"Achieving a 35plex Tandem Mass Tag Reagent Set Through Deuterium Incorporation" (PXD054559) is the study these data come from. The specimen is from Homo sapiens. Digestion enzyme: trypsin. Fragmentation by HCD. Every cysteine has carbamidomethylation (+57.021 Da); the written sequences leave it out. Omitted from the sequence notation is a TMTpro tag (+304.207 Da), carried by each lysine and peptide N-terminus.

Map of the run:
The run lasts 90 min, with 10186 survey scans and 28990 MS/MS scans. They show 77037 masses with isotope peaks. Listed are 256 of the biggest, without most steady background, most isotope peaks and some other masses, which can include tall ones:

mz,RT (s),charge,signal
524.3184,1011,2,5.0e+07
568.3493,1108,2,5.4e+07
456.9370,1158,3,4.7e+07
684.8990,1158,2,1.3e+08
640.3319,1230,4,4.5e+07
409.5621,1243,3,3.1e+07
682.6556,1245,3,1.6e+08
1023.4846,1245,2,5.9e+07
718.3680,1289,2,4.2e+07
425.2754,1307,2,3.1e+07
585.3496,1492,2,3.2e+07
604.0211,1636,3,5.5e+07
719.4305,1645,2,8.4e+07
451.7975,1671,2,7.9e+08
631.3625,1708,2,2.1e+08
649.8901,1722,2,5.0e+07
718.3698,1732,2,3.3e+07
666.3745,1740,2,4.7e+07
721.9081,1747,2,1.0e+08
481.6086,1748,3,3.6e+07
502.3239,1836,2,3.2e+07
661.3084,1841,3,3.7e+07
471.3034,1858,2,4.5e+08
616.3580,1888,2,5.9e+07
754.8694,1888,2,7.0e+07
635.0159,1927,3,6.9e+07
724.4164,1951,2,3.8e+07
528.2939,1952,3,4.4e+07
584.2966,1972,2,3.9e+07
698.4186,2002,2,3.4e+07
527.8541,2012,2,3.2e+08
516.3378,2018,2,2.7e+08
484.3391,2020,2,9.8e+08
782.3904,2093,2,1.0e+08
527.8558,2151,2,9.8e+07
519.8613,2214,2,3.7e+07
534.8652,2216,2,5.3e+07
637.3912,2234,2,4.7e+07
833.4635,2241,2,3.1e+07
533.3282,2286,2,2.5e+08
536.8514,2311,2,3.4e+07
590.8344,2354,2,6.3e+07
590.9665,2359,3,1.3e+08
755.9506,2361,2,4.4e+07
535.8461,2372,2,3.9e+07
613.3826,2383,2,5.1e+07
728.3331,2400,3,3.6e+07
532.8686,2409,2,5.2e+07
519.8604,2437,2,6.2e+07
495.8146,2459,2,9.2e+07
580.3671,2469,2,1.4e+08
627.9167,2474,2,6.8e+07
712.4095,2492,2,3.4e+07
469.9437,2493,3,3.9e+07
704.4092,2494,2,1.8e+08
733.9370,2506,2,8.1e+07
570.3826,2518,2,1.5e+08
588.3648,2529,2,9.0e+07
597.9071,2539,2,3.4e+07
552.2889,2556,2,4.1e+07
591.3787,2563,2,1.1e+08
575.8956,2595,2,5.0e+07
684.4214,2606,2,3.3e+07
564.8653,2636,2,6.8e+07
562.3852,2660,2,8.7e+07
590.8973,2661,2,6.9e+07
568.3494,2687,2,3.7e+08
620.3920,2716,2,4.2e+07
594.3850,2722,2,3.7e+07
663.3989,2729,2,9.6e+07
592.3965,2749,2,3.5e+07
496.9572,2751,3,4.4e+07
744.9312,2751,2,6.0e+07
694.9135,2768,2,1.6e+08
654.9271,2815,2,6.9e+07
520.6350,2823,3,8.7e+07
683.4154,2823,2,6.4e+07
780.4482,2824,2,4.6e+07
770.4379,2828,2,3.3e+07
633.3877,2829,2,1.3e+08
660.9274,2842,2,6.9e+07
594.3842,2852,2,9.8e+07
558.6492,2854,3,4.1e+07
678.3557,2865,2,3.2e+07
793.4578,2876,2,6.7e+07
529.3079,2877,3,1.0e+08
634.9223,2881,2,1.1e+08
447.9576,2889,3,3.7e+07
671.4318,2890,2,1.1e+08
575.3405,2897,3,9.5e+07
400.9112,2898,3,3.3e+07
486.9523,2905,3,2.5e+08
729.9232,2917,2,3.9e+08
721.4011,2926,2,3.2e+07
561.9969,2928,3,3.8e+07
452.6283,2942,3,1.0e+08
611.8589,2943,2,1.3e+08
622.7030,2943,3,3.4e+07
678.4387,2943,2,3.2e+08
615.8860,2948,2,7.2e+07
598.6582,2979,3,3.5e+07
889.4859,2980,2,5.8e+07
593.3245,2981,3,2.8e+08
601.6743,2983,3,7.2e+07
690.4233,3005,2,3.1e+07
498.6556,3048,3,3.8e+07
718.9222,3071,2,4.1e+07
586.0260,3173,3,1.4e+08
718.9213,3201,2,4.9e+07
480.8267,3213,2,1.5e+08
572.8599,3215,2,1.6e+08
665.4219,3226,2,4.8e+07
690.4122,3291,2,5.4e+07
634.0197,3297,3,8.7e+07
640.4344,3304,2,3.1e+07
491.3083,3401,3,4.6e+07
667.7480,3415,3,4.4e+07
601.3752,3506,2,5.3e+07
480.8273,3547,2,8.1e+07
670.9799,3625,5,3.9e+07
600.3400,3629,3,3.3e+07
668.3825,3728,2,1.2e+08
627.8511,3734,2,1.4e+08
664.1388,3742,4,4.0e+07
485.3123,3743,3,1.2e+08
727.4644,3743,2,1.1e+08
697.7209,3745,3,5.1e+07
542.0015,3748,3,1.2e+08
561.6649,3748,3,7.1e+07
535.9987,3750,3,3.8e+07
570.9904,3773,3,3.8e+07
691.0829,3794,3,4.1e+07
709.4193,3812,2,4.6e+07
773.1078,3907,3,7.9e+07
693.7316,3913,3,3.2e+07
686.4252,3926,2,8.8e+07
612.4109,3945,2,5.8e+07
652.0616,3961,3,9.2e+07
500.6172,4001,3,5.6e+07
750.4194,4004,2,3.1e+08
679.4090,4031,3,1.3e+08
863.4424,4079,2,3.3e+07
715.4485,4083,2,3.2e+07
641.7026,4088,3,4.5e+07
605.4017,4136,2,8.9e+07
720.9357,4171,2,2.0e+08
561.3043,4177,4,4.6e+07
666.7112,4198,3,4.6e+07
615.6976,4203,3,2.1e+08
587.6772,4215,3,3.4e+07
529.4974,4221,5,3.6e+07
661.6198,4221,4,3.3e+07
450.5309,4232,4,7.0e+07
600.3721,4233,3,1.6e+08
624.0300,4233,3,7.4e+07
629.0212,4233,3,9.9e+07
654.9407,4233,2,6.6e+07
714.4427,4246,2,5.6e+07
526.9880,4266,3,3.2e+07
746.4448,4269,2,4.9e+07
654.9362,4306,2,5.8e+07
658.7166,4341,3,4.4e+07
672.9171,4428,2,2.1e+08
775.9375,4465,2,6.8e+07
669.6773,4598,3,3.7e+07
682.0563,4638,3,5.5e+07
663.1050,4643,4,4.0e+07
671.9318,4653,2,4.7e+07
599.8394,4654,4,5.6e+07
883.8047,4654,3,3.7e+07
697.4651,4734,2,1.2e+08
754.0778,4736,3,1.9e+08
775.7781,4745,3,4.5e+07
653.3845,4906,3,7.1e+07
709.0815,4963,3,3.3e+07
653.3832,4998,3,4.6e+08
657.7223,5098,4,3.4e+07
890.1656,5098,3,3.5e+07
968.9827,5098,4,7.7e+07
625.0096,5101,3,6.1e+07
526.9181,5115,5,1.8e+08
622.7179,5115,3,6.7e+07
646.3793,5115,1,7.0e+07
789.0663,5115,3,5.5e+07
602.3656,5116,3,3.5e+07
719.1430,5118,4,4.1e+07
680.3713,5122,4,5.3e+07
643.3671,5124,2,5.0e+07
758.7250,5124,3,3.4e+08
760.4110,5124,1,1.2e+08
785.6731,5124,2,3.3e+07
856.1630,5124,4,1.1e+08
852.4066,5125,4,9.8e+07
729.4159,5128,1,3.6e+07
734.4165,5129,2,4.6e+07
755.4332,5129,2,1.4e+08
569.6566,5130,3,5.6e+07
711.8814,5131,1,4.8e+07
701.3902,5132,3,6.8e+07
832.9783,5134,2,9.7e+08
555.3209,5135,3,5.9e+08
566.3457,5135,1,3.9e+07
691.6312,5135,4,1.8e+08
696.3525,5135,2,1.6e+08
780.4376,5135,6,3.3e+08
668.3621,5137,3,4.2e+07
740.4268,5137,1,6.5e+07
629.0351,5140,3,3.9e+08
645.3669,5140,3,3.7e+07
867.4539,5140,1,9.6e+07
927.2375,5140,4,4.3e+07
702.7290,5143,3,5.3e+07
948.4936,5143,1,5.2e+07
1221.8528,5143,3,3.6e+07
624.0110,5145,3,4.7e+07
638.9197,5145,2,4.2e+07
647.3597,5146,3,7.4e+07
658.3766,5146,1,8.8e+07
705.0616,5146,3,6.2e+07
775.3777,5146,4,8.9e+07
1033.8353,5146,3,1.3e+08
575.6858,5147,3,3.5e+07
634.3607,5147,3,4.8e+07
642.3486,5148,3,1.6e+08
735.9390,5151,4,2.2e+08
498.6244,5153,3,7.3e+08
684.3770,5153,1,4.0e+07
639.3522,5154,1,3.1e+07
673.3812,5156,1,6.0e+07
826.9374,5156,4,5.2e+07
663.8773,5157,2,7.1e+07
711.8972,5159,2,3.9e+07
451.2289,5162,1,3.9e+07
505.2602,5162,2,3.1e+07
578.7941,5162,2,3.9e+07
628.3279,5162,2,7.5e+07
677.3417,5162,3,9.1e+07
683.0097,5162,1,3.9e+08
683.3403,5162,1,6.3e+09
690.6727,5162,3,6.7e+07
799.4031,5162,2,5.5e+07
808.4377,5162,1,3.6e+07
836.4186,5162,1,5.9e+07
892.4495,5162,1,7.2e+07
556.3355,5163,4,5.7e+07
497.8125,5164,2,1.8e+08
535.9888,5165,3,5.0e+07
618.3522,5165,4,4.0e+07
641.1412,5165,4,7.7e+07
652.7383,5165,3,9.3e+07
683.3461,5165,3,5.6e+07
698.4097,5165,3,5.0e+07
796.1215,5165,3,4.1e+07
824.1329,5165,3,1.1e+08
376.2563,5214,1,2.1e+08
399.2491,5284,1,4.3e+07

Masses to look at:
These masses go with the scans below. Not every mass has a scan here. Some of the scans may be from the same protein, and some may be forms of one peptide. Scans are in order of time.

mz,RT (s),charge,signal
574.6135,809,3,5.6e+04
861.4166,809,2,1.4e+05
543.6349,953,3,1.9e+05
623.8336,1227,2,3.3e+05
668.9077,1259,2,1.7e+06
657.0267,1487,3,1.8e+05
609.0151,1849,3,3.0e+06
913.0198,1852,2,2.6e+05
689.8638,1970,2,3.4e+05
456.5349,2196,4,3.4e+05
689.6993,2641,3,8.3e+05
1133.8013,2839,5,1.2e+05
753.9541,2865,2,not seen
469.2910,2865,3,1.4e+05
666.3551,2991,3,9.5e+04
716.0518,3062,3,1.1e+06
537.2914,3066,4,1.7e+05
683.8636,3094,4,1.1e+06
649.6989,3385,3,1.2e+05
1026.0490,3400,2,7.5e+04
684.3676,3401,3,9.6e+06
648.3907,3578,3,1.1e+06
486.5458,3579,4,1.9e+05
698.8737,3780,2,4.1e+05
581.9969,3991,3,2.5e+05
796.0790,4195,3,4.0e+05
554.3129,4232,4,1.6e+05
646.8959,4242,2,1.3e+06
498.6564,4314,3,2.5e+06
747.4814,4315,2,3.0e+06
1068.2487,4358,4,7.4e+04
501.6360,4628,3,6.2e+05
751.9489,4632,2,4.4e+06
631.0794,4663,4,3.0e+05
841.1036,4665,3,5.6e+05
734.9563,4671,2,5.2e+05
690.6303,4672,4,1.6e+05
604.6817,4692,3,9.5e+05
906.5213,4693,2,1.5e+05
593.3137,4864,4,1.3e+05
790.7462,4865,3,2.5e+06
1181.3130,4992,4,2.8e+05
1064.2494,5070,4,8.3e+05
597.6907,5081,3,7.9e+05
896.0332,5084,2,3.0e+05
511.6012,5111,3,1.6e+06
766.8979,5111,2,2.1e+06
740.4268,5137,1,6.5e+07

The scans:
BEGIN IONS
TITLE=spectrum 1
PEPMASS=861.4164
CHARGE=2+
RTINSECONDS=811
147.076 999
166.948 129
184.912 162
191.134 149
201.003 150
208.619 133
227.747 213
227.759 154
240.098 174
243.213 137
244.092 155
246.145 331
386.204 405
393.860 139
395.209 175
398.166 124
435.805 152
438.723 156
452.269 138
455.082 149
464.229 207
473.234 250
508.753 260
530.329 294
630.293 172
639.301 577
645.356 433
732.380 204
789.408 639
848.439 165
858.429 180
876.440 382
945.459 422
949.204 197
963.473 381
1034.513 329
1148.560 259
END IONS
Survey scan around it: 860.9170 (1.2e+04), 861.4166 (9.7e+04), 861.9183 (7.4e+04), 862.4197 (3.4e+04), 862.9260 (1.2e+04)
Best hit: PQDSGSSANEQAVQ
P(correct): 0.99
Protein: Elongin-B (ELOB, Q15370)
Annotation: 147.076 is y1, 246.145 is y2, 530.329 is b2, 645.356 is b3, 732.380 is b4, 789.408 is b5, 876.440 is b6, 963.473 is b7, 1034.513 is b8, 1148.560 is b9, 858.429 is b6-H2O, 945.459 is b7-H2O, 244.092 is internal QD

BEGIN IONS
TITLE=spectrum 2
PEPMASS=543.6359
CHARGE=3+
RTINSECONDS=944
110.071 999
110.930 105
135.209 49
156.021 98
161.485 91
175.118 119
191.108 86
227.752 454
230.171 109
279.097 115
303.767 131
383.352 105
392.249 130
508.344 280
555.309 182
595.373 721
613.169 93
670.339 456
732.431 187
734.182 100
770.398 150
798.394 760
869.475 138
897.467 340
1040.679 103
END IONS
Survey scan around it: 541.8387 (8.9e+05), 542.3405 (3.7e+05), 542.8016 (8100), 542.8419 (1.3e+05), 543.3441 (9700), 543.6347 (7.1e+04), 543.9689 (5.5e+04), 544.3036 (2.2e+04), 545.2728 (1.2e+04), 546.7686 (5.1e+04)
Best hit: SYDQVHSGK
P(correct): 0.99
Protein: Peroxisomal acyl-coenzyme A oxidase 1 (ACOX1, Q15067)
Annotation: 508.344 is y2, 595.373 is y3, 732.431 is y4, 392.249 is b1, 555.309 is b2, 670.339 is b3, 798.394 is b4, 897.467 is b5, 770.398 is a4, 869.475 is a5, 279.097 is internal YD, 110.071 is imm(H)

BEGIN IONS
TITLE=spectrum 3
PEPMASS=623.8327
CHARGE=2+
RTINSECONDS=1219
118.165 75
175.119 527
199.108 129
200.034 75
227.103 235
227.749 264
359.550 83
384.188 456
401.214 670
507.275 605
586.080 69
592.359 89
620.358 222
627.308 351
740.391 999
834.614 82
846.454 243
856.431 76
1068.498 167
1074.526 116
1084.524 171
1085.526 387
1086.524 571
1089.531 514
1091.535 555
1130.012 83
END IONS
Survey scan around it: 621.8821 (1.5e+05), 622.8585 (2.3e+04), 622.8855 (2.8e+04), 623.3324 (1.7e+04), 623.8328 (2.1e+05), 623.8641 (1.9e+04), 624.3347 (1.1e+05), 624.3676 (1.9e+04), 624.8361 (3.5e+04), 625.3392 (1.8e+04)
Best hit: SDIPEPER
P(correct): 0.95
Protein: THO complex subunit 2 (THOC2, Q8NI27)
Annotation: 175.119 is y1, 401.214 is y3, 627.308 is y5, 740.391 is y6, 507.275 is b2, 620.358 is b3, 846.454 is b5, 384.188 is y3-NH3, 592.359 is a3, 199.108 is internal PE-CO, 227.103 is internal PE

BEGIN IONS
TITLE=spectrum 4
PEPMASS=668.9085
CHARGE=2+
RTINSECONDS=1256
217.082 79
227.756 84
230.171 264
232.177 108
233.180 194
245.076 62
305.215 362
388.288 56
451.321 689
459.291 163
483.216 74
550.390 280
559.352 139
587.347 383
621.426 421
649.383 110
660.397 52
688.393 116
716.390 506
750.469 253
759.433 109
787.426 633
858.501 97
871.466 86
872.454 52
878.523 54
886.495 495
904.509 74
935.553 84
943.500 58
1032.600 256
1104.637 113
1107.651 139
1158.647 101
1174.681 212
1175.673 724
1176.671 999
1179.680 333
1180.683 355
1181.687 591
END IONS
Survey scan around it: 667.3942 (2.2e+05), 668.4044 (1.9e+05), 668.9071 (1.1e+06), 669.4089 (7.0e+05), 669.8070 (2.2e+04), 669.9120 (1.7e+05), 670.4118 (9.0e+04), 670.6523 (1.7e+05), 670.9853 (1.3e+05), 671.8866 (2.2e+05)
Best hit: PGQEAVK
P(correct): 0.99
Protein: Thioredoxin domain-containing protein 5 (TXNDC5, Q8NBS9)
Annotation: 451.321 is y1, 550.390 is y2, 621.426 is y3, 750.469 is y4, 878.523 is y5, 935.553 is y6, 459.291 is b2, 587.347 is b3, 716.390 is b4, 787.426 is b5, 886.495 is b6, 559.352 is a3, 688.393 is a4, 759.433 is a5, 858.501 is a6, 660.397 is precursor-NH3²⁺, 305.215 is intact tag

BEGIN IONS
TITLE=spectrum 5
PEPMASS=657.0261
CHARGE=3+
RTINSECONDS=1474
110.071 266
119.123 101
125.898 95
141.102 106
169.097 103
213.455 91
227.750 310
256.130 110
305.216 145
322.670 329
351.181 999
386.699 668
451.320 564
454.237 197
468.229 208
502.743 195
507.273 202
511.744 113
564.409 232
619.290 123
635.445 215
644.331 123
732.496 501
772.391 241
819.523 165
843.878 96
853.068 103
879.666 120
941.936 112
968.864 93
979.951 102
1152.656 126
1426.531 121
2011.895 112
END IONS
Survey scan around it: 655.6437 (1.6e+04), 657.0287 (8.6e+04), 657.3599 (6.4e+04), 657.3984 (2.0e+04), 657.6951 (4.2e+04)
Best hit: SDHGAYSQSPAIK
P(correct): 0.99
Protein: DDB1- and CUL4-associated factor 1 (DCAF1, Q9Y4B6)
Annotation: 451.320 is y1, 564.409 is y2, 635.445 is y3, 732.496 is y4, 819.523 is y5, 507.273 is b2, 644.331 is b3, 322.670 is b3²⁺, 351.181 is b4²⁺, 772.391 is b5, 386.699 is b5²⁺, 468.229 is b6²⁺, 511.744 is b7²⁺, 619.290 is b9²⁺, 502.743 is b7-H2O²⁺, 141.102 is internal PA-CO, 169.097 is internal PA, 256.130 is internal SPA, 110.071 is imm(H), 305.216 is intact tag

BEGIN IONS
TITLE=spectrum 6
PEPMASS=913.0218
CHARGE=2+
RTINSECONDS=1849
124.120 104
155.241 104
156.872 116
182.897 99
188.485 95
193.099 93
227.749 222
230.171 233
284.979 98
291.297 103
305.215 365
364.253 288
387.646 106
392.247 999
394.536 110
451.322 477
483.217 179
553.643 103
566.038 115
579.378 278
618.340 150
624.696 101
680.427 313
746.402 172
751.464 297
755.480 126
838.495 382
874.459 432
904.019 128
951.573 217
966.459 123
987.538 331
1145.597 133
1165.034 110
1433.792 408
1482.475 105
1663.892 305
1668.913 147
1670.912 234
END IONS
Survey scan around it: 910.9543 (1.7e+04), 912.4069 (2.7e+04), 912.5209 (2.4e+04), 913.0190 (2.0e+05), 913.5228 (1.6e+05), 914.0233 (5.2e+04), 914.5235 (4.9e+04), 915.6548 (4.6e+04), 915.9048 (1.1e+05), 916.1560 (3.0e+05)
Best hit: SPEQQLSATQK
P(correct): 0.99
Protein: Importin subunit alpha-5 (KPNA1, P52294)
Annotation: 451.322 is y1, 579.378 is y2, 680.427 is y3, 751.464 is y4, 838.495 is y5, 951.573 is y6, 1433.792 is y10, 392.247 is b1, 618.340 is b3, 746.402 is b4, 874.459 is b5, 987.538 is b6, 364.253 is a1, 904.019 is precursor-H2O²⁺, 483.217 is internal PEQQ, 305.215 is intact tag

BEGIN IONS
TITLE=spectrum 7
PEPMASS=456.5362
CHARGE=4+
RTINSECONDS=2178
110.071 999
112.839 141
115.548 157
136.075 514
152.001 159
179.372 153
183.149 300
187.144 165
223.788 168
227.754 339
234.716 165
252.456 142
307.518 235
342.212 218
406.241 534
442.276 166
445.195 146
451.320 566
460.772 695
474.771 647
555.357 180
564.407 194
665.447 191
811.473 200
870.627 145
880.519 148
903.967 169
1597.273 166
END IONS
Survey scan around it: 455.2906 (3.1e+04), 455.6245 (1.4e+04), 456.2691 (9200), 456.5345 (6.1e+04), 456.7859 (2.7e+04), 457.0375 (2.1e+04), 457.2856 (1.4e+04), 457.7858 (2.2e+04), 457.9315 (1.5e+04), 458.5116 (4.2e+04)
Best hit: LHQQHPLTLK
P(correct): 0.98
Protein: Protein kinase C zeta type (PRKCZ, Q05513)
Annotation: 451.320 is y1, 564.407 is y2, 665.447 is y3, 555.357 is b2, 342.212 is b3²⁺, 811.473 is b4, 406.241 is b4²⁺, 474.771 is b5²⁺, 110.071 is imm(H)

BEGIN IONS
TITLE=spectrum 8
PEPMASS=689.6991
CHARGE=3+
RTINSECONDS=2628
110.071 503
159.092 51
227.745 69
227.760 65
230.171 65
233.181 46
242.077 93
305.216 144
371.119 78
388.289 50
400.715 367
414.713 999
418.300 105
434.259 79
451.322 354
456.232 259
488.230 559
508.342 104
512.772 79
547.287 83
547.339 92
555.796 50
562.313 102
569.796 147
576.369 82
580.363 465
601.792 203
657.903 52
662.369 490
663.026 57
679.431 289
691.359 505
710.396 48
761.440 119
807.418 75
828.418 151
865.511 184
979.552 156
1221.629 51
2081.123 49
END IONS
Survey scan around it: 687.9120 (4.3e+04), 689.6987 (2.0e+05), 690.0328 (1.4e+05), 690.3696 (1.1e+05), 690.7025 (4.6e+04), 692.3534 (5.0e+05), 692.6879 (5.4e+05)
Best hit: EQEHM(+15.99)INWVEK
P(correct): 0.99
Protein: ATP synthase peripheral stalk subunit b, mitochondrial (ATP5PB, P24539)
Annotation: 451.322 is y1, 580.363 is y2, 679.431 is y3, 865.511 is y4, 979.552 is y5, 434.259 is b1, 562.313 is b2, 691.359 is b3, 828.418 is b4, 414.713 is b4²⁺, 488.230 is b5²⁺, 601.792 is b7²⁺, 110.071 is imm(H), 159.092 is imm(W), 305.216 is intact tag

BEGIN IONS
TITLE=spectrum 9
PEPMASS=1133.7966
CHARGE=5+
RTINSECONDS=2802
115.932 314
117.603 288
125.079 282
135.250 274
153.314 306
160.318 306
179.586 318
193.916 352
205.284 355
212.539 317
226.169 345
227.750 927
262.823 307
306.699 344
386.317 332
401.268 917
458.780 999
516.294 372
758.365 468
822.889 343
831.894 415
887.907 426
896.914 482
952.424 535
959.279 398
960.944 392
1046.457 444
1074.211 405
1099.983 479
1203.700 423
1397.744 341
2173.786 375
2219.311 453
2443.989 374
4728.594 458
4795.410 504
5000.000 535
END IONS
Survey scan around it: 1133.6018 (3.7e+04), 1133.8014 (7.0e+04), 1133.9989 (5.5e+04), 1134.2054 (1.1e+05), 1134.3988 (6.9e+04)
Best hit: unidentified

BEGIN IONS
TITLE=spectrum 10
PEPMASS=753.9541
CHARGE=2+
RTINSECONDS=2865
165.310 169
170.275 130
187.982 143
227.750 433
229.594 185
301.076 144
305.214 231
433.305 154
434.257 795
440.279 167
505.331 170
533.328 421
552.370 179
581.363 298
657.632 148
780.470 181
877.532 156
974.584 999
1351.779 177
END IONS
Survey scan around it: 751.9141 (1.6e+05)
Best hit: EVPPDLTK
P(correct): 0.98
Protein: THO complex subunit 2 (THOC2, Q8NI27)
Annotation: 552.370 is y2, 780.470 is y4, 877.532 is y5, 974.584 is y6, 434.257 is b1, 533.328 is b2, 505.331 is a2, 305.214 is intact tag

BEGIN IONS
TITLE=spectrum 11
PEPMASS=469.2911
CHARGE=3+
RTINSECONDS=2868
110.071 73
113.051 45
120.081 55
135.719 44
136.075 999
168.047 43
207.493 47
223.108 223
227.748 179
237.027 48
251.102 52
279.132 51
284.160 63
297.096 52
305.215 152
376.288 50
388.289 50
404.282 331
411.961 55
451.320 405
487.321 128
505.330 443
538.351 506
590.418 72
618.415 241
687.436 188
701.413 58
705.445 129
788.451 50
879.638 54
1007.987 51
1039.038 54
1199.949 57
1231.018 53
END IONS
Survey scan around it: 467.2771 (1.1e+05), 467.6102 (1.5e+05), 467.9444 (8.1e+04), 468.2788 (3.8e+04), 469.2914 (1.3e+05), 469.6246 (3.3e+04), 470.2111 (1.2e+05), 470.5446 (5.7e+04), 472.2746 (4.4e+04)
Best hit: VTLSYSK
P(correct): 0.99
Protein: WASH complex subunit 2C (WASHC2C, Q9Y4E1)
Annotation: 451.320 is y1, 538.351 is y2, 701.413 is y3, 788.451 is y4, 404.282 is b1, 505.330 is b2, 618.415 is b3, 705.445 is b4, 487.321 is b2-H2O, 687.436 is b4-H2O, 376.288 is a1, 590.418 is a3, 223.108 is internal SY-CO, 251.102 is internal SY, 136.075 is imm(Y), 305.215 is intact tag

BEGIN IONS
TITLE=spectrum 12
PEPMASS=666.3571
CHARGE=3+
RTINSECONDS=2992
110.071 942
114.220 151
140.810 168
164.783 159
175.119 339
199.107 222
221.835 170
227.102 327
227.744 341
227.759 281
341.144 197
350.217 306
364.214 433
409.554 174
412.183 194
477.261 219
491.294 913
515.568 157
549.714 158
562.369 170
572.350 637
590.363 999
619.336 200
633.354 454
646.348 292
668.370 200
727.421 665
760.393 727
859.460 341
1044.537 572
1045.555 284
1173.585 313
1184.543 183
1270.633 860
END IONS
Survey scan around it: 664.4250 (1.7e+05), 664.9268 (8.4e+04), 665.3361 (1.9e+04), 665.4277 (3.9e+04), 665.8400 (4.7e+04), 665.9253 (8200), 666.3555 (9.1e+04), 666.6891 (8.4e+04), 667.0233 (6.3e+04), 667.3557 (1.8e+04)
Best hit: WVHPENAVNAEASLR
P(correct): 0.99
Protein: Probable JmjC domain-containing histone demethylation protein 2C (JMJD1C, Q15652)
Annotation: 175.119 is y1, 646.348 is y6, 760.393 is y7, 859.460 is y8, 1044.537 is y10, 1173.585 is y11, 1270.633 is y12, 491.294 is b1, 590.363 is b2, 727.421 is b3, 364.214 is b3²⁺, 477.261 is b5²⁺, 619.336 is b8²⁺, 572.350 is b2-H2O, 562.369 is a2, 199.107 is internal PE-CO, 227.102 is internal PE, 341.144 is internal PEN, 412.183 is internal PENA, 110.071 is imm(H)

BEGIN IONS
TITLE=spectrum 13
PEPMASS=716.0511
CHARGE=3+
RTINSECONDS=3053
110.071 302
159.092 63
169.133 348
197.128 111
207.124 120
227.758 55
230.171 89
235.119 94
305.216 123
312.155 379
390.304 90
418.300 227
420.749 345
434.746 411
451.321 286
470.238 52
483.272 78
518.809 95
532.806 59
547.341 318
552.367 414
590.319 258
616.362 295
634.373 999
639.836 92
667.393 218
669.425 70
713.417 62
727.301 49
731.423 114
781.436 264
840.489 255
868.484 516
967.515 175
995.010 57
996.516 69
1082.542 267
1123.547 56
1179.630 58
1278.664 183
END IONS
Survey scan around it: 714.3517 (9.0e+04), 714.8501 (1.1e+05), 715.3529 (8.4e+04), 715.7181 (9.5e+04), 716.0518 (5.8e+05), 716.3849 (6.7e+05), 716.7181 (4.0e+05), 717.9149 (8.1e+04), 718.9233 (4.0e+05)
Best hit: IESPHPVDWNDTK
P(correct): 0.99
Protein: ATP-dependent DNA/RNA helicase DHX36 (DHX36, Q9H2U1)
Annotation: 451.321 is y1, 552.367 is y2, 667.393 is y3, 781.436 is y4, 967.515 is y5, 1082.542 is y6, 1278.664 is y8, 639.836 is y8²⁺, 418.300 is b1, 547.341 is b2, 634.373 is b3, 731.423 is b4, 868.484 is b5, 434.746 is b5²⁺, 483.272 is b6²⁺, 532.806 is b7²⁺, 1179.630 is b8, 590.319 is b8²⁺, 616.362 is b3-H2O, 713.417 is b4-H2O, 390.304 is a1, 840.489 is a5, 169.133 is internal PV-CO, 197.128 is internal PV, 207.124 is internal PH-CO, 235.119 is internal PH, 312.155 is internal PVD, 727.301 is internal PVDWND, 110.071 is imm(H), 159.092 is imm(W), 305.216 is intact tag

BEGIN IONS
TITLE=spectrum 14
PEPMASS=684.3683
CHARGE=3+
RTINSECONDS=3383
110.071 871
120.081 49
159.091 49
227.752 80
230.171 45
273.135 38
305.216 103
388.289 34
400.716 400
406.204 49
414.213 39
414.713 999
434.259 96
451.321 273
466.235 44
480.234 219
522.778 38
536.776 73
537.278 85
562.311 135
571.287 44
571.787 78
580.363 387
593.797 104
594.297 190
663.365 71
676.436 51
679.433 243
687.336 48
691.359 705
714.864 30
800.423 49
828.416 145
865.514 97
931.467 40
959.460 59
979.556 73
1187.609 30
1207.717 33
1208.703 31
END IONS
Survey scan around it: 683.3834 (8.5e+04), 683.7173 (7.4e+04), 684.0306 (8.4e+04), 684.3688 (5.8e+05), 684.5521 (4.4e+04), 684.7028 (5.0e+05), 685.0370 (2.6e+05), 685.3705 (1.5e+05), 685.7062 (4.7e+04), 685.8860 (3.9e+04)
Compared with scan 8, the neutral mass is about 15.99 Da lighter. Recurring here: scan 8's b3, b4, b4²⁺, y1, y2, y3, y4 and y5. Moved by the same mass, divided by the ion's charge: that scan's b5²⁺ to 480.234, b7²⁺ to 593.797.
Best hit: EQEHMINWVEK
P(correct): 0.99
Protein: ATP synthase peripheral stalk subunit b, mitochondrial (ATP5PB, P24539)
Annotation: 451.321 is y1, 580.363 is y2, 679.433 is y3, 865.514 is y4, 979.556 is y5, 434.259 is b1, 562.311 is b2, 691.359 is b3, 828.416 is b4, 414.713 is b4²⁺, 959.460 is b5, 480.234 is b5²⁺, 536.776 is b6²⁺, 593.797 is b7²⁺, 800.423 is y10-H2O²⁺, 406.204 is b4-NH3²⁺, 663.365 is a3, 931.467 is a5, 414.213 is internal INW, 110.071 is imm(H), 159.091 is imm(W), 305.216 is intact tag, 537.278 is b6²⁺ iso1

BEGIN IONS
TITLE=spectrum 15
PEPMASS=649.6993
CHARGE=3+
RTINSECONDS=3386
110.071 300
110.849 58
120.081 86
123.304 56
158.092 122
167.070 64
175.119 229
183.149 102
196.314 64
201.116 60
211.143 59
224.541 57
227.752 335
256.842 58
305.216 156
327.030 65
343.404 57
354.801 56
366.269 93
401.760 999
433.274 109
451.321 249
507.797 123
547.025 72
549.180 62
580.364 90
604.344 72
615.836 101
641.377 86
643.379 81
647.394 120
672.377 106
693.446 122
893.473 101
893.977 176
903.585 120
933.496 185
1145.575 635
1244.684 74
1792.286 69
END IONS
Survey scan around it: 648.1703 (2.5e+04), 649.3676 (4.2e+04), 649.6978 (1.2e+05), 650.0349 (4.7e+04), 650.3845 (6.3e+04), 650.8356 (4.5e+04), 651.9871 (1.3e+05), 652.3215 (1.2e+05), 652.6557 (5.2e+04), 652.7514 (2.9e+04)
Best hit: LRLDPDSEIATTGVR
P(correct): 0.90
Protein: E3 SUMO-protein ligase PIAS4 (PIAS4, Q8N2W9)
Annotation: 175.119 is y1, 604.344 is y6, 933.496 is y9, 1145.575 is y11, 401.760 is b4²⁺, 507.797 is b6²⁺, 615.836 is b8²⁺, 672.377 is b9²⁺, 158.092 is y1-NH3, 305.216 is intact tag

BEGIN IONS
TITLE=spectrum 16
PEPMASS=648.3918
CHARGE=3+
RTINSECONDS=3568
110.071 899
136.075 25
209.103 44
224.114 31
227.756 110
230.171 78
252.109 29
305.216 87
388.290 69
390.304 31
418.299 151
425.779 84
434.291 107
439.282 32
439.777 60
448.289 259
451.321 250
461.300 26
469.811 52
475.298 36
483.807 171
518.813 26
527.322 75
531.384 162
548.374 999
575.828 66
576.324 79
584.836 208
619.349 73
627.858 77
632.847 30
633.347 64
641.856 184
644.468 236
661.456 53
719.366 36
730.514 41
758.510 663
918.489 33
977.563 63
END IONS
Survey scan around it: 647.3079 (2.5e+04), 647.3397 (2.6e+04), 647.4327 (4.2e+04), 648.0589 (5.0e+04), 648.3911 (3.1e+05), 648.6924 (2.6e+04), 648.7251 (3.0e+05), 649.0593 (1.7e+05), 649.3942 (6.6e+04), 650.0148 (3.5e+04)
Best hit: LLLNHASDNIPK
P(correct): 0.99
Protein: DNA replication complex GINS protein PSF2 (GINS2, Q9Y248)
Annotation: 451.321 is y1, 548.374 is y2, 661.456 is y3, 977.563 is y6, 418.299 is b1, 531.384 is b2, 644.468 is b3, 758.510 is b4, 448.289 is b5²⁺, 483.807 is b6²⁺, 527.322 is b7²⁺, 584.836 is b8²⁺, 641.856 is b9²⁺, 434.291 is y1-NH3, 439.282 is b5-H2O²⁺, 439.777 is b5-NH3²⁺, 475.298 is b6-NH3²⁺, 518.813 is b7-NH3²⁺, 575.828 is b8-H2O²⁺, 576.324 is b8-NH3²⁺, 632.847 is b9-H2O²⁺, 633.347 is b9-NH3²⁺, 390.304 is a1, 730.514 is a4, 209.103 is internal HA, 224.114 is internal NH-CO, 252.109 is internal NH, 110.071 is imm(H), 305.216 is intact tag

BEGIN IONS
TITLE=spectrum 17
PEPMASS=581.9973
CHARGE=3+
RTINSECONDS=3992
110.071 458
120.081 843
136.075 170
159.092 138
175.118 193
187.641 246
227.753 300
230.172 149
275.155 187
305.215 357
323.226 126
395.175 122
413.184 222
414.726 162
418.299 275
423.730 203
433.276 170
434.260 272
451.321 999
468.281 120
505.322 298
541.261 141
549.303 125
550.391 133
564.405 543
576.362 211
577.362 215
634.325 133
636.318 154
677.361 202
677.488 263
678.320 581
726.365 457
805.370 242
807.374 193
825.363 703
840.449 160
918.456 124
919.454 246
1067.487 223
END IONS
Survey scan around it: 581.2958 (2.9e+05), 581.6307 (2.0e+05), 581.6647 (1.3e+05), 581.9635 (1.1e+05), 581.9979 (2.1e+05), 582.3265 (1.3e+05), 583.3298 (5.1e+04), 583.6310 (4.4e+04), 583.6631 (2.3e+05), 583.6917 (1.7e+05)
Best hit: EEDM(+15.99)LELLK
P(correct): 0.99
Protein: General transcription factor IIE subunit 1 (GTF2E1, P29083)
Annotation: 451.321 is y1, 564.405 is y2, 677.488 is y3, 434.260 is b1, 825.363 is b4, 1067.487 is b6, 305.215 is intact tag

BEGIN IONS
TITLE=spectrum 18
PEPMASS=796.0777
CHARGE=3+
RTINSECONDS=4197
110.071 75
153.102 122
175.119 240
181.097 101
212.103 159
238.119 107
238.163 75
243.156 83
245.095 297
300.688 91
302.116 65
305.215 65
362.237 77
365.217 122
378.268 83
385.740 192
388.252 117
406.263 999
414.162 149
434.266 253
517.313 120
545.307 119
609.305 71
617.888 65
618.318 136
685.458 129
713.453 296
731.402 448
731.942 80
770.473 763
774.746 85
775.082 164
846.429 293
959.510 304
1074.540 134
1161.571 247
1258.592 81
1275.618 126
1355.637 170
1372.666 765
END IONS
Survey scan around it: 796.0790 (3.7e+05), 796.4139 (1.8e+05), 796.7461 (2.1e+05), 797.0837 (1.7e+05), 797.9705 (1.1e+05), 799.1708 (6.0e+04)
Best hit: TPPLGPM(+15.99)PNSDIDLSNLER
P(correct): 0.99
Protein: Large ribosomal subunit protein mL38 (MRPL38, Q96DV4)
Annotation: 175.119 is y1, 618.318 is y5, 731.402 is y6, 846.429 is y7, 959.510 is y8, 1074.540 is y9, 1161.571 is y10, 1275.618 is y11, 1372.666 is y12, 406.263 is b1, 713.453 is b4, 770.473 is b5, 1258.592 is y11-NH3, 1355.637 is y12-NH3, 378.268 is a1, 685.458 is a4, 774.746 is precursor-CH4SO³⁺, 212.103 is internal PN, 245.095 is internal PM(+15.99), 302.116 is internal GPM(+15.99), 365.217 is internal PPLG, 414.162 is internal PNSD, 609.305 is internal PPLGPM(+15.99), 305.215 is intact tag, 775.082 is precursor-CH4SO³⁺ iso1

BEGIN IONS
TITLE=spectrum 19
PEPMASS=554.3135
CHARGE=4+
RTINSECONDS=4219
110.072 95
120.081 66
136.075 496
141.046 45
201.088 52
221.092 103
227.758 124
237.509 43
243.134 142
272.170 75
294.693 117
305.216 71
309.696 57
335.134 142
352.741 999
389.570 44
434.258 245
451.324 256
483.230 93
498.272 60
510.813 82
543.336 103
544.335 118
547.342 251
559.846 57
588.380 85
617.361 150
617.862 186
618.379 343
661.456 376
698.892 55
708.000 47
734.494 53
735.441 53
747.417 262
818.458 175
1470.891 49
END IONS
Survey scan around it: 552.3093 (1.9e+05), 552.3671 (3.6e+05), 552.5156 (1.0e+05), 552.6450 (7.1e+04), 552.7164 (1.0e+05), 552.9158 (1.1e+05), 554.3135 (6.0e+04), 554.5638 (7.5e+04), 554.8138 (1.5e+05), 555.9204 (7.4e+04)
Best hit: EIAEAYDVLSDPRK
P(correct): 0.99
Protein: DnaJ homolog subfamily B member 1 (DNAJB1, P25685)
Annotation: 451.324 is y1, 352.741 is y3²⁺, 559.846 is y7²⁺, 617.361 is y8²⁺, 698.892 is y9²⁺, 434.258 is b1, 547.342 is b2, 618.379 is b3, 747.417 is b4, 818.458 is b5, 201.088 is internal AE, 136.075 is imm(Y), 305.216 is intact tag, 617.862 is y8²⁺ iso1

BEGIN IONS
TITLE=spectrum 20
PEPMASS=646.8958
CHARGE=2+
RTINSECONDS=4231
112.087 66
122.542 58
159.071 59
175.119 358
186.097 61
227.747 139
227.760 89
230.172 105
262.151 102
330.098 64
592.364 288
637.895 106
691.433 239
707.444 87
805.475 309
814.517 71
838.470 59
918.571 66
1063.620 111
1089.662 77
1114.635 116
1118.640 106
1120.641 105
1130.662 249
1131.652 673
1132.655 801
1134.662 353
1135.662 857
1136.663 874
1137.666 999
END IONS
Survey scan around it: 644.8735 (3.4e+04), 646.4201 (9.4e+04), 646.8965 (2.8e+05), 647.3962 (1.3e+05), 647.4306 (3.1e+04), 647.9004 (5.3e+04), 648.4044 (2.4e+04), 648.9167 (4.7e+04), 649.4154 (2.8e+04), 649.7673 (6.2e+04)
Best hit: SSLVNLLSR
P(correct): 0.99
Protein: 5-taurinomethyluridine-[tRNA] synthase subunit GTPB3, mitochondrial (GTPBP3, Q969Y2)
Annotation: 175.119 is y1, 262.151 is y2, 814.517 is y7, 592.364 is b3, 691.433 is b4, 805.475 is b5, 637.895 is precursor-H2O²⁺, 112.087 is imm(R-NH3)

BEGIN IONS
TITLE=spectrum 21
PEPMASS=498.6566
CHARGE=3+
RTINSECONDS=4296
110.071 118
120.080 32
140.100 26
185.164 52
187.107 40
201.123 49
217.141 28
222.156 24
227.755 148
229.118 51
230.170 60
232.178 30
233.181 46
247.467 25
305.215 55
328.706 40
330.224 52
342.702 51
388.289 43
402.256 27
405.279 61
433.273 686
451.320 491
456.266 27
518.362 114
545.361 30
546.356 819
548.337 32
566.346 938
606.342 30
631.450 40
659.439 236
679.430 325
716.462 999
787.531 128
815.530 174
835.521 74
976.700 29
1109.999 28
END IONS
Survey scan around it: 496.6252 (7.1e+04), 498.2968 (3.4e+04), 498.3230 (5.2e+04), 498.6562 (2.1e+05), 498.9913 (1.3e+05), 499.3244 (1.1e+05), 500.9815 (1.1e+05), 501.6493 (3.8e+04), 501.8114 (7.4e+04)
Best hit: QILGVIDK
P(correct): 0.99
Protein: Caprin-1 (CAPRIN1, Q14444)
Annotation: 451.320 is y1, 566.346 is y2, 679.430 is y3, 835.521 is y5, 433.273 is b1, 546.356 is b2, 659.439 is b3, 716.462 is b4, 815.530 is b5, 548.337 is y2-H2O, 405.279 is a1, 518.362 is a2, 631.450 is a3, 787.531 is a5, 201.123 is internal ID-CO, 229.118 is internal ID, 305.215 is intact tag

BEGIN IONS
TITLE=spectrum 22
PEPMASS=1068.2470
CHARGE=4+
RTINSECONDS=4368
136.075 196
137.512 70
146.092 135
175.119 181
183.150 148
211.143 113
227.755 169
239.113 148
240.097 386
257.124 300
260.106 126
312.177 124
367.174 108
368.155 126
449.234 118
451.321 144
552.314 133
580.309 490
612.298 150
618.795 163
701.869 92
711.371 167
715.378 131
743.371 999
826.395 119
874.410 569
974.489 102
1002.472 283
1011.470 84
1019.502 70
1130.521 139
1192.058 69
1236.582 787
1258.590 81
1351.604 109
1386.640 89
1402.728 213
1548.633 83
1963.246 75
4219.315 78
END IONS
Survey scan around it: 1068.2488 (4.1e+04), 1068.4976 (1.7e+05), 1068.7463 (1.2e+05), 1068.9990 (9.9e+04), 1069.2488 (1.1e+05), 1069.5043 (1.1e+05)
Best hit: GSMYMQQQQPLLSTQDFNM(+15.99)AADIDPQNADVYHHR
P(correct): 0.90
Protein: Mitochondrial import receptor subunit TOM70 (TOMM70, O94826)
Annotation: 175.119 is y1, 312.177 is y2, 449.234 is y3, 612.298 is y4, 711.371 is y5, 826.395 is y6, 1011.470 is y8, 1236.582 is y10, 618.795 is y10²⁺, 1351.604 is y11, 580.309 is b3, 743.371 is b4, 874.410 is b5, 1002.472 is b6, 1130.521 is b7, 1258.590 is b8, 1386.640 is b9, 552.314 is a3, 715.378 is a4, 183.150 is internal PL-CO, 211.143 is internal PL, 257.124 is internal QQ, 260.106 is internal MQ, 136.075 is imm(Y)

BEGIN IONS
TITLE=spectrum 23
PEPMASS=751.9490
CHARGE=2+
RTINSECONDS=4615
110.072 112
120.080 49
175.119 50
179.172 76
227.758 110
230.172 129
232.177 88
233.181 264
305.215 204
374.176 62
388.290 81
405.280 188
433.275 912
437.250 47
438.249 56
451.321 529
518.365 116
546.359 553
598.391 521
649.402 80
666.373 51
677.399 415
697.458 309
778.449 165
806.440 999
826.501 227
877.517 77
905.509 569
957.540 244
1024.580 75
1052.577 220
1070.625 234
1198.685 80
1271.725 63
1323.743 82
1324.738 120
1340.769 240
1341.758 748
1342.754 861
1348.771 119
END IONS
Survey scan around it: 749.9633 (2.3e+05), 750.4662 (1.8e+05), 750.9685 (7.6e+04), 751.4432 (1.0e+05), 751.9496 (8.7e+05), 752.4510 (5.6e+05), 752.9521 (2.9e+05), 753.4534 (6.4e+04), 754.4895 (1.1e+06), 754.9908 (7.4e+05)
Best hit: QLMEVFK
P(correct): 0.99
Protein: Antithrombin-III (SERPINC1, P41361, Bos taurus), a common contaminant
Annotation: 451.321 is y1, 598.391 is y2, 697.458 is y3, 826.501 is y4, 957.540 is y5, 1070.625 is y6, 433.275 is b1, 546.359 is b2, 677.399 is b3, 806.440 is b4, 905.509 is b5, 1052.577 is b6, 405.280 is a1, 518.365 is a2, 649.402 is a3, 778.449 is a4, 877.517 is a5, 1024.580 is a6, 374.176 is internal LME, 120.080 is imm(F), 305.215 is intact tag

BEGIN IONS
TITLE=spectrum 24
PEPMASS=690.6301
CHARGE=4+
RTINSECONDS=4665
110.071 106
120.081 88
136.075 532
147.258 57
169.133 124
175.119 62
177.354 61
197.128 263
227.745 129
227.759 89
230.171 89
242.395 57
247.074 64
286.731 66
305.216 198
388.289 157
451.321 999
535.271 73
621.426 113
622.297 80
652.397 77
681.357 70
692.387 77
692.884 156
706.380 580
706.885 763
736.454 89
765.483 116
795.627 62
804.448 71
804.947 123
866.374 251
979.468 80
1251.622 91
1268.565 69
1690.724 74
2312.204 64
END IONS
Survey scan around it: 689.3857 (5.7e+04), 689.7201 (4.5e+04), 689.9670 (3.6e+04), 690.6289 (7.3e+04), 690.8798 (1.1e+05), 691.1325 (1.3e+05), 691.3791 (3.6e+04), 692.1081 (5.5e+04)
Best hit: DDSEDLKPVIDGMDGIK
P(correct): 0.99
Protein: Protein kinase C zeta type (PRKCZ, Q05513)
Annotation: 451.321 is y1, 621.426 is y3, 736.454 is y4, 535.271 is b2, 622.297 is b3, 866.374 is b5, 706.380 is b7²⁺, 804.448 is b9²⁺, 305.216 is intact tag, 706.885 is b7²⁺ iso1, 804.947 is b9²⁺ iso1

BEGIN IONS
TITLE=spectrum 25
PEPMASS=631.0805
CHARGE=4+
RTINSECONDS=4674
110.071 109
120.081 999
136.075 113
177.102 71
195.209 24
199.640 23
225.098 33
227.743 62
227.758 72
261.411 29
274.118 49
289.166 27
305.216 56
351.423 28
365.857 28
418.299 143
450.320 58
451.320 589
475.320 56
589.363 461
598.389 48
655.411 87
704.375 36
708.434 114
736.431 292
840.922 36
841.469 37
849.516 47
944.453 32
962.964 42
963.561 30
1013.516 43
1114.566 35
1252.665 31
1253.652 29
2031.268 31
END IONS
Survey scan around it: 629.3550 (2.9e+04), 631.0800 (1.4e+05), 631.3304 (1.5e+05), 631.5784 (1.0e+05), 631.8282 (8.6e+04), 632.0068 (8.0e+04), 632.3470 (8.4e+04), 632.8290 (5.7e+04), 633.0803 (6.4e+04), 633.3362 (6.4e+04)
Best hit: IGNFLNYGSHTGDADGFK
P(correct): 0.99
Protein: Inverted formin-2 (INF2, Q27J81)
Annotation: 451.320 is y1, 598.389 is y2, 655.411 is y3, 841.469 is y5, 1013.516 is y7, 1114.566 is y8, 418.299 is b1, 475.320 is b2, 589.363 is b3, 736.431 is b4, 849.516 is b5, 963.561 is b6, 704.375 is b10²⁺, 840.922 is b13²⁺, 1252.665 is b9-H2O, 1253.652 is b9-NH3, 708.434 is a4, 225.098 is internal SH, 110.071 is imm(H), 120.081 is imm(F), 136.075 is imm(Y), 305.216 is intact tag

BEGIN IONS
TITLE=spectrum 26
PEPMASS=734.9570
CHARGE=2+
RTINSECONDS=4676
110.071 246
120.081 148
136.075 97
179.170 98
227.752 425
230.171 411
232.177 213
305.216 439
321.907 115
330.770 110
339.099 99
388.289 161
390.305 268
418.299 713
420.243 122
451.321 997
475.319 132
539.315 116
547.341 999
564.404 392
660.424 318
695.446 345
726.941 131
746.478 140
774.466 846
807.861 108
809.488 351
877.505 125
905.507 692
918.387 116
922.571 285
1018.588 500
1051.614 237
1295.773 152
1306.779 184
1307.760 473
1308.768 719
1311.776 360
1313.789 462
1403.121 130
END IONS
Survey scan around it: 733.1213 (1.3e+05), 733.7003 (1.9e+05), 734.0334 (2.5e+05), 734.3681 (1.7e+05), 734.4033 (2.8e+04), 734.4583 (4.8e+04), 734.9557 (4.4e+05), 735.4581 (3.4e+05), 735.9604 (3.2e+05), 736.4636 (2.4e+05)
Best hit: LEINMLK
P(correct): 0.99
Protein: Mitogen-activated protein kinase kinase kinase kinase 4 (MAP4K4, O95819)
Annotation: 451.321 is y1, 564.404 is y2, 695.446 is y3, 809.488 is y4, 922.571 is y5, 1051.614 is y6, 418.299 is b1, 547.341 is b2, 660.424 is b3, 774.466 is b4, 905.507 is b5, 1018.588 is b6, 390.305 is a1, 746.478 is a4, 305.216 is intact tag

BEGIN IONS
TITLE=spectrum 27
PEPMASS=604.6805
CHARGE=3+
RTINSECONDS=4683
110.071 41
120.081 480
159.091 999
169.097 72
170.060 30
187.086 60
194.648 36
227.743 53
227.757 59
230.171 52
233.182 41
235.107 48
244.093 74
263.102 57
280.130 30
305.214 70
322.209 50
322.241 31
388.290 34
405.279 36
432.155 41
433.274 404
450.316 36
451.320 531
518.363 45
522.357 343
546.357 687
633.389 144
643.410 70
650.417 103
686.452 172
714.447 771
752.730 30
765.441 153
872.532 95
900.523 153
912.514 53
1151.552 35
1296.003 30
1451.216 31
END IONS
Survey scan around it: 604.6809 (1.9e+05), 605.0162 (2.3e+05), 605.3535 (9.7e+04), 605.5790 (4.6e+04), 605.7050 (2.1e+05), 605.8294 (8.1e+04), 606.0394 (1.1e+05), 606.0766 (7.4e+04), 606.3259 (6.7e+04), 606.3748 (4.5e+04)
Best hit: QLPAWFDQAK
P(correct): 0.99
Protein: Plasma alpha-L-fucosidase (FUCA2, Q9BTY2)
Annotation: 451.320 is y1, 522.357 is y2, 650.417 is y3, 765.441 is y4, 912.514 is y5, 433.274 is b1, 546.357 is b2, 643.410 is b3, 714.447 is b4, 900.523 is b5, 633.389 is y3-NH3, 405.279 is a1, 518.363 is a2, 686.452 is a4, 872.532 is a5, 169.097 is internal PA, 235.107 is internal FD-CO, 244.093 is internal DQ, 263.102 is internal FD, 120.081 is imm(F), 159.091 is imm(W), 305.214 is intact tag

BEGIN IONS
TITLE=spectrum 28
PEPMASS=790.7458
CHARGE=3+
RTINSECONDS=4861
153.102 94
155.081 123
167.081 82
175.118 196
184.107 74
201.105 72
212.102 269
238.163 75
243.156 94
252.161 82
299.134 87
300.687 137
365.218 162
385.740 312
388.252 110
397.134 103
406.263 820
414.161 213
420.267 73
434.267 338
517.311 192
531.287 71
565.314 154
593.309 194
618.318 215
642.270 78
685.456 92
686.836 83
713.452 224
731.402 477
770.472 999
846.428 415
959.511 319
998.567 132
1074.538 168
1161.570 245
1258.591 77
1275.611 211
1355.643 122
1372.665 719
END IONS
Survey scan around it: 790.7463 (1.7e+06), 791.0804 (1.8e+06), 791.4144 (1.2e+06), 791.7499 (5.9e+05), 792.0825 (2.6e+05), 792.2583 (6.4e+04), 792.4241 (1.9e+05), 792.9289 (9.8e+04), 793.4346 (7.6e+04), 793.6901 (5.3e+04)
Relative to scan 18, the neutral mass is about 16.00 Da lighter. Shared peaks include scan 18's y5, y6, y7, y8, y9, y10, y11 and y12.
Best hit: TPPLGPMPNSDIDLSNLER
P(correct): 0.99
Protein: Large ribosomal subunit protein mL38 (MRPL38, Q96DV4)
Annotation: 175.118 is y1, 531.287 is y4, 618.318 is y5, 731.402 is y6, 846.428 is y7, 959.511 is y8, 1074.538 is y9, 1161.570 is y10, 1275.611 is y11, 1372.665 is y12, 686.836 is y12²⁺, 406.263 is b1, 713.452 is b4, 770.472 is b5, 998.567 is b7, 1258.591 is y11-NH3, 1355.643 is y12-NH3, 685.456 is a4, 155.081 is internal GP, 184.107 is internal PN-CO, 212.102 is internal PN, 299.134 is internal PNS, 365.218 is internal PPLG, 414.161 is internal PNSD, 593.309 is internal PPLGPM, 642.270 is internal PNSDID

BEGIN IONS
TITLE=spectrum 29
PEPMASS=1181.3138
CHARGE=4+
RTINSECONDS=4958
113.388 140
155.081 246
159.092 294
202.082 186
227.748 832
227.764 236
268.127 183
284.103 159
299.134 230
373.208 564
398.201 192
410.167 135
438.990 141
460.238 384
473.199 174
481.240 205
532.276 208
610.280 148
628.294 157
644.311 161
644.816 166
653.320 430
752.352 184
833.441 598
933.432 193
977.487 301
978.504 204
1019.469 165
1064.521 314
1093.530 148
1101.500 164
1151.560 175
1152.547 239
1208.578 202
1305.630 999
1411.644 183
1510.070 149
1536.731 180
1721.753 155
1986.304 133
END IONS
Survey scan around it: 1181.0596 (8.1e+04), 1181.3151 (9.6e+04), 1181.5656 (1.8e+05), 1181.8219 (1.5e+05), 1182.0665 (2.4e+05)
Best hit: unidentified

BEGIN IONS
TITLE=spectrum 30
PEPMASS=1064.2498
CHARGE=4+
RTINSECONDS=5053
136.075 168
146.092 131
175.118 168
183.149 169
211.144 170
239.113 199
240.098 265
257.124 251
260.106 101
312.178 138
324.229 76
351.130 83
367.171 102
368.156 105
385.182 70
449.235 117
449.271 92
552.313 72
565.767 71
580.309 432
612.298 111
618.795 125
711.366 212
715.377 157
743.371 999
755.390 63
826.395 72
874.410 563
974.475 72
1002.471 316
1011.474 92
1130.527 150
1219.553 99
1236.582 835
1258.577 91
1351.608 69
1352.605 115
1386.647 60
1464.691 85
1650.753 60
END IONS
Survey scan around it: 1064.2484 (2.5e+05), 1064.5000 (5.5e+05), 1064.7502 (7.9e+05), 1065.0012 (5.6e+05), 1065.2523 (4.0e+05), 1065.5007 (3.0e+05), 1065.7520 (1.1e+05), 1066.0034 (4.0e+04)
Against scan 22, the neutral mass is about 15.99 Da lighter. Shared peaks include scan 22's y3, y4, y5, y6, y8, y10, y10²⁺ and y11.
Best hit: GSMYMQQQQPLLSTQDFNMAADIDPQNADVYHHR
P(correct): 0.99
Protein: Mitochondrial import receptor subunit TOM70 (TOMM70, O94826)
Annotation: 175.118 is y1, 312.178 is y2, 449.235 is y3, 612.298 is y4, 711.366 is y5, 826.395 is y6, 1011.474 is y8, 1236.582 is y10, 618.795 is y10²⁺, 1351.608 is y11, 1464.691 is y12, 1650.753 is y14, 449.271 is b2, 580.309 is b3, 743.371 is b4, 874.410 is b5, 1002.471 is b6, 1130.527 is b7, 1258.577 is b8, 1386.647 is b9, 1219.553 is y10-NH3, 552.313 is a3, 715.377 is a4, 974.475 is a6, 183.149 is internal PL-CO, 211.144 is internal PL, 257.124 is internal QQ, 260.106 is internal MQ, 324.229 is internal PLL, 385.182 is internal QQQ, 136.075 is imm(Y)

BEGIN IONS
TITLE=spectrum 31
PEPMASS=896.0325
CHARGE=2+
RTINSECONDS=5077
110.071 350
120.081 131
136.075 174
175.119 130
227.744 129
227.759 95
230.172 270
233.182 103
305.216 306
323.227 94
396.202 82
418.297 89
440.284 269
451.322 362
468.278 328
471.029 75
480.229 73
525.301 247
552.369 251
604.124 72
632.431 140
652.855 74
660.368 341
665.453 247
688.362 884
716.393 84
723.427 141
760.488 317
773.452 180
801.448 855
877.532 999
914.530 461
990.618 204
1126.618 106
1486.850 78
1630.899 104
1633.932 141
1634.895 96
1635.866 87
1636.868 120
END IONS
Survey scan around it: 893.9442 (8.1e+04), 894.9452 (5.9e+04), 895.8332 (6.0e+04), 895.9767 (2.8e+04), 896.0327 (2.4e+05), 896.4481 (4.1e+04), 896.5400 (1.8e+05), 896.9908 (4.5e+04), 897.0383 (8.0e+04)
Best hit: YGYILPDITK
P(correct): 0.99
Protein: Large ribosomal subunit protein uL15m (MRPL15, Q9P015)
Annotation: 451.322 is y1, 552.369 is y2, 665.453 is y3, 877.532 is y5, 990.618 is y6, 468.278 is b1, 525.301 is b2, 688.362 is b3, 801.448 is b4, 914.530 is b5, 1126.618 is b7, 440.284 is a1, 660.368 is a3, 773.452 is a4, 136.075 is imm(Y), 305.216 is intact tag

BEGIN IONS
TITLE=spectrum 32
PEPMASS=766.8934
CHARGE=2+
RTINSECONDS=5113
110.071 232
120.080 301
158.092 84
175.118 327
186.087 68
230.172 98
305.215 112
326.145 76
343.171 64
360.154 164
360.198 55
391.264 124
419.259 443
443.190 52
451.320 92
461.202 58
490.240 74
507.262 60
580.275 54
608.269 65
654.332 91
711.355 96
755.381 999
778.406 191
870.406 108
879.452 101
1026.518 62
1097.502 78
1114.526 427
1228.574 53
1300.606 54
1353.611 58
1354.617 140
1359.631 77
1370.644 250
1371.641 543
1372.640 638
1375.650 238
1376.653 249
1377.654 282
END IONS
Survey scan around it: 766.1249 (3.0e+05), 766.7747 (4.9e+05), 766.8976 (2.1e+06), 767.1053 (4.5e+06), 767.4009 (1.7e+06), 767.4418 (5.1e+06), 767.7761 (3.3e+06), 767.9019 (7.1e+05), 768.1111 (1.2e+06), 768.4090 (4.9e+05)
Best hit: NPFDTFFGQR
P(correct): 0.99
Protein: DnaJ homolog subfamily B member 1 (DNAJB1, P25685)
Annotation: 175.118 is y1, 360.198 is y3, 507.262 is y4, 654.332 is y5, 755.381 is y6, 870.406 is y7, 1114.526 is y9, 419.259 is b1, 778.406 is b4, 879.452 is b5, 1026.518 is b6, 158.092 is y1-NH3, 343.171 is y3-NH3, 490.240 is y4-NH3, 1097.502 is y9-NH3, 391.264 is a1, 186.087 is internal GQ, 360.154 is internal PFD, 461.202 is internal PFDT, 608.269 is internal PFDTF, 120.080 is imm(F), 305.215 is intact tag

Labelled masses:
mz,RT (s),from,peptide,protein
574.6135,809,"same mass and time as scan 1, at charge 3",PQDSGSSANEQAVQ,ELOB
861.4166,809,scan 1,PQDSGSSANEQAVQ,ELOB
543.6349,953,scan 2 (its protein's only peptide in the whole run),SYDQVHSGK,ACOX1 (rests on one peptide)
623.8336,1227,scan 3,SDIPEPER,THOC2
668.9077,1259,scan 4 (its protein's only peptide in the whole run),PGQEAVK,TXNDC5 (rests on one peptide)
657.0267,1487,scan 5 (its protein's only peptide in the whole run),SDHGAYSQSPAIK,DCAF1 (rests on one peptide)
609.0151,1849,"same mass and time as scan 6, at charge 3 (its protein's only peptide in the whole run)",SPEQQLSATQK,KPNA1 (rests on one peptide)
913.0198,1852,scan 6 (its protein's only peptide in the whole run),SPEQQLSATQK,KPNA1 (rests on one peptide)
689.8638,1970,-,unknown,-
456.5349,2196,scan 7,LHQQHPLTLK,PRKCZ
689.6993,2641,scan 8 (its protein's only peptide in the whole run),EQEHM(+15.99)INWVEK,ATP5PB (rests on one peptide)
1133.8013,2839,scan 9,unknown,-
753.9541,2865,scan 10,EVPPDLTK,THOC2
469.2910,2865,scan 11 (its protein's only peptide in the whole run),VTLSYSK,WASHC2C (rests on one peptide)
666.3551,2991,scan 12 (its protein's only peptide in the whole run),WVHPENAVNAEASLR,JMJD1C (rests on one peptide)
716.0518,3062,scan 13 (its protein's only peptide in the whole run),IESPHPVDWNDTK,DHX36 (rests on one peptide)
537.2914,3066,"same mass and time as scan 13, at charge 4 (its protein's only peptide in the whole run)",IESPHPVDWNDTK,DHX36 (rests on one peptide)
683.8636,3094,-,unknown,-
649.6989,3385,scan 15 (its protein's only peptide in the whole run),LRLDPDSEIATTGVR,PIAS4 (rests on one peptide)
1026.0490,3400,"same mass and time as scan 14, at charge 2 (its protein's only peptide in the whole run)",EQEHMINWVEK,ATP5PB (rests on one peptide)
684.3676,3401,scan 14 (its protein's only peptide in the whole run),EQEHMINWVEK,ATP5PB (rests on one peptide)
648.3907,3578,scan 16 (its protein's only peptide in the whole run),LLLNHASDNIPK,GINS2 (rests on one peptide)
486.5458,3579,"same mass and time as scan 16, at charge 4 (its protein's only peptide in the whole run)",LLLNHASDNIPK,GINS2 (rests on one peptide)
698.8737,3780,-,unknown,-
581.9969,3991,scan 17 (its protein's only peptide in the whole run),EEDM(+15.99)LELLK,GTF2E1 (rests on one peptide)
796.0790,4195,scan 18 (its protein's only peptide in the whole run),TPPLGPM(+15.99)PNSDIDLSNLER,MRPL38 (rests on one peptide)
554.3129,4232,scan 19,EIAEAYDVLSDPRK,DNAJB1
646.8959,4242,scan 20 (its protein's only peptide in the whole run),SSLVNLLSR,GTPBP3 (rests on one peptide)
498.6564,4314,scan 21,QILGVIDK,CAPRIN1
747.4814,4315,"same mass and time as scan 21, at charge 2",QILGVIDK,CAPRIN1
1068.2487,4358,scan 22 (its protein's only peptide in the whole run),GSMYMQQQQPLLSTQDFNM(+15.99)AADIDPQNADVYHHR,TOMM70 (rests on one peptide)
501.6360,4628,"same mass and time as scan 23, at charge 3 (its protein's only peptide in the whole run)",QLMEVFK,"SERPINC1 of Bos taurus, a contaminant (rests on one peptide)"
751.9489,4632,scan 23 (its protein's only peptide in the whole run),QLMEVFK,"SERPINC1 of Bos taurus, a contaminant (rests on one peptide)"
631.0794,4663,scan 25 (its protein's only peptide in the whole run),IGNFLNYGSHTGDADGFK,INF2 (rests on one peptide)
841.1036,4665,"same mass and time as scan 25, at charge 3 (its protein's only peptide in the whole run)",IGNFLNYGSHTGDADGFK,INF2 (rests on one peptide)
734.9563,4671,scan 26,LEINMLK,MAP4K4
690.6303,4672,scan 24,DDSEDLKPVIDGMDGIK,PRKCZ
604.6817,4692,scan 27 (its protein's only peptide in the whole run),QLPAWFDQAK,FUCA2 (rests on one peptide)
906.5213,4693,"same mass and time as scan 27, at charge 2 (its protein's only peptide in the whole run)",QLPAWFDQAK,FUCA2 (rests on one peptide)
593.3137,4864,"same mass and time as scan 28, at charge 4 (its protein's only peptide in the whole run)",TPPLGPMPNSDIDLSNLER,MRPL38 (rests on one peptide)
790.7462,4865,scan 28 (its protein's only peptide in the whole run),TPPLGPMPNSDIDLSNLER,MRPL38 (rests on one peptide)
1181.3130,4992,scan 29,unknown,-
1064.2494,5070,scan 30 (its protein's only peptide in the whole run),GSMYMQQQQPLLSTQDFNMAADIDPQNADVYHHR,TOMM70 (rests on one peptide)
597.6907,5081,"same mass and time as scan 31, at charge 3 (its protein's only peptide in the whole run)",YGYILPDITK,MRPL15 (rests on one peptide)
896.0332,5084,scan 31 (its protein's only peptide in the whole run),YGYILPDITK,MRPL15 (rests on one peptide)
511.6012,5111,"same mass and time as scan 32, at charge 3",NPFDTFFGQR,DNAJB1
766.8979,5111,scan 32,NPFDTFFGQR,DNAJB1
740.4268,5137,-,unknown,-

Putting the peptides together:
- Scans 3 and 10: 2 peptides of THO complex subunit 2 (THOC2, Q8NI27). These scans cover residues 1398-1405 and 1491-1498 of its 1593 residues.
- Scans 7 and 24: 2 peptides of Protein kinase C zeta type (PRKCZ, Q05513). These scans cover residues 50-59 and 226-242 of its 592 residues.
- Scans 19 and 32: 2 peptides of DnaJ homolog subfamily B member 1 (DNAJB1, P25685). These scans cover residues 47-60 and 110-119 of its 340 residues.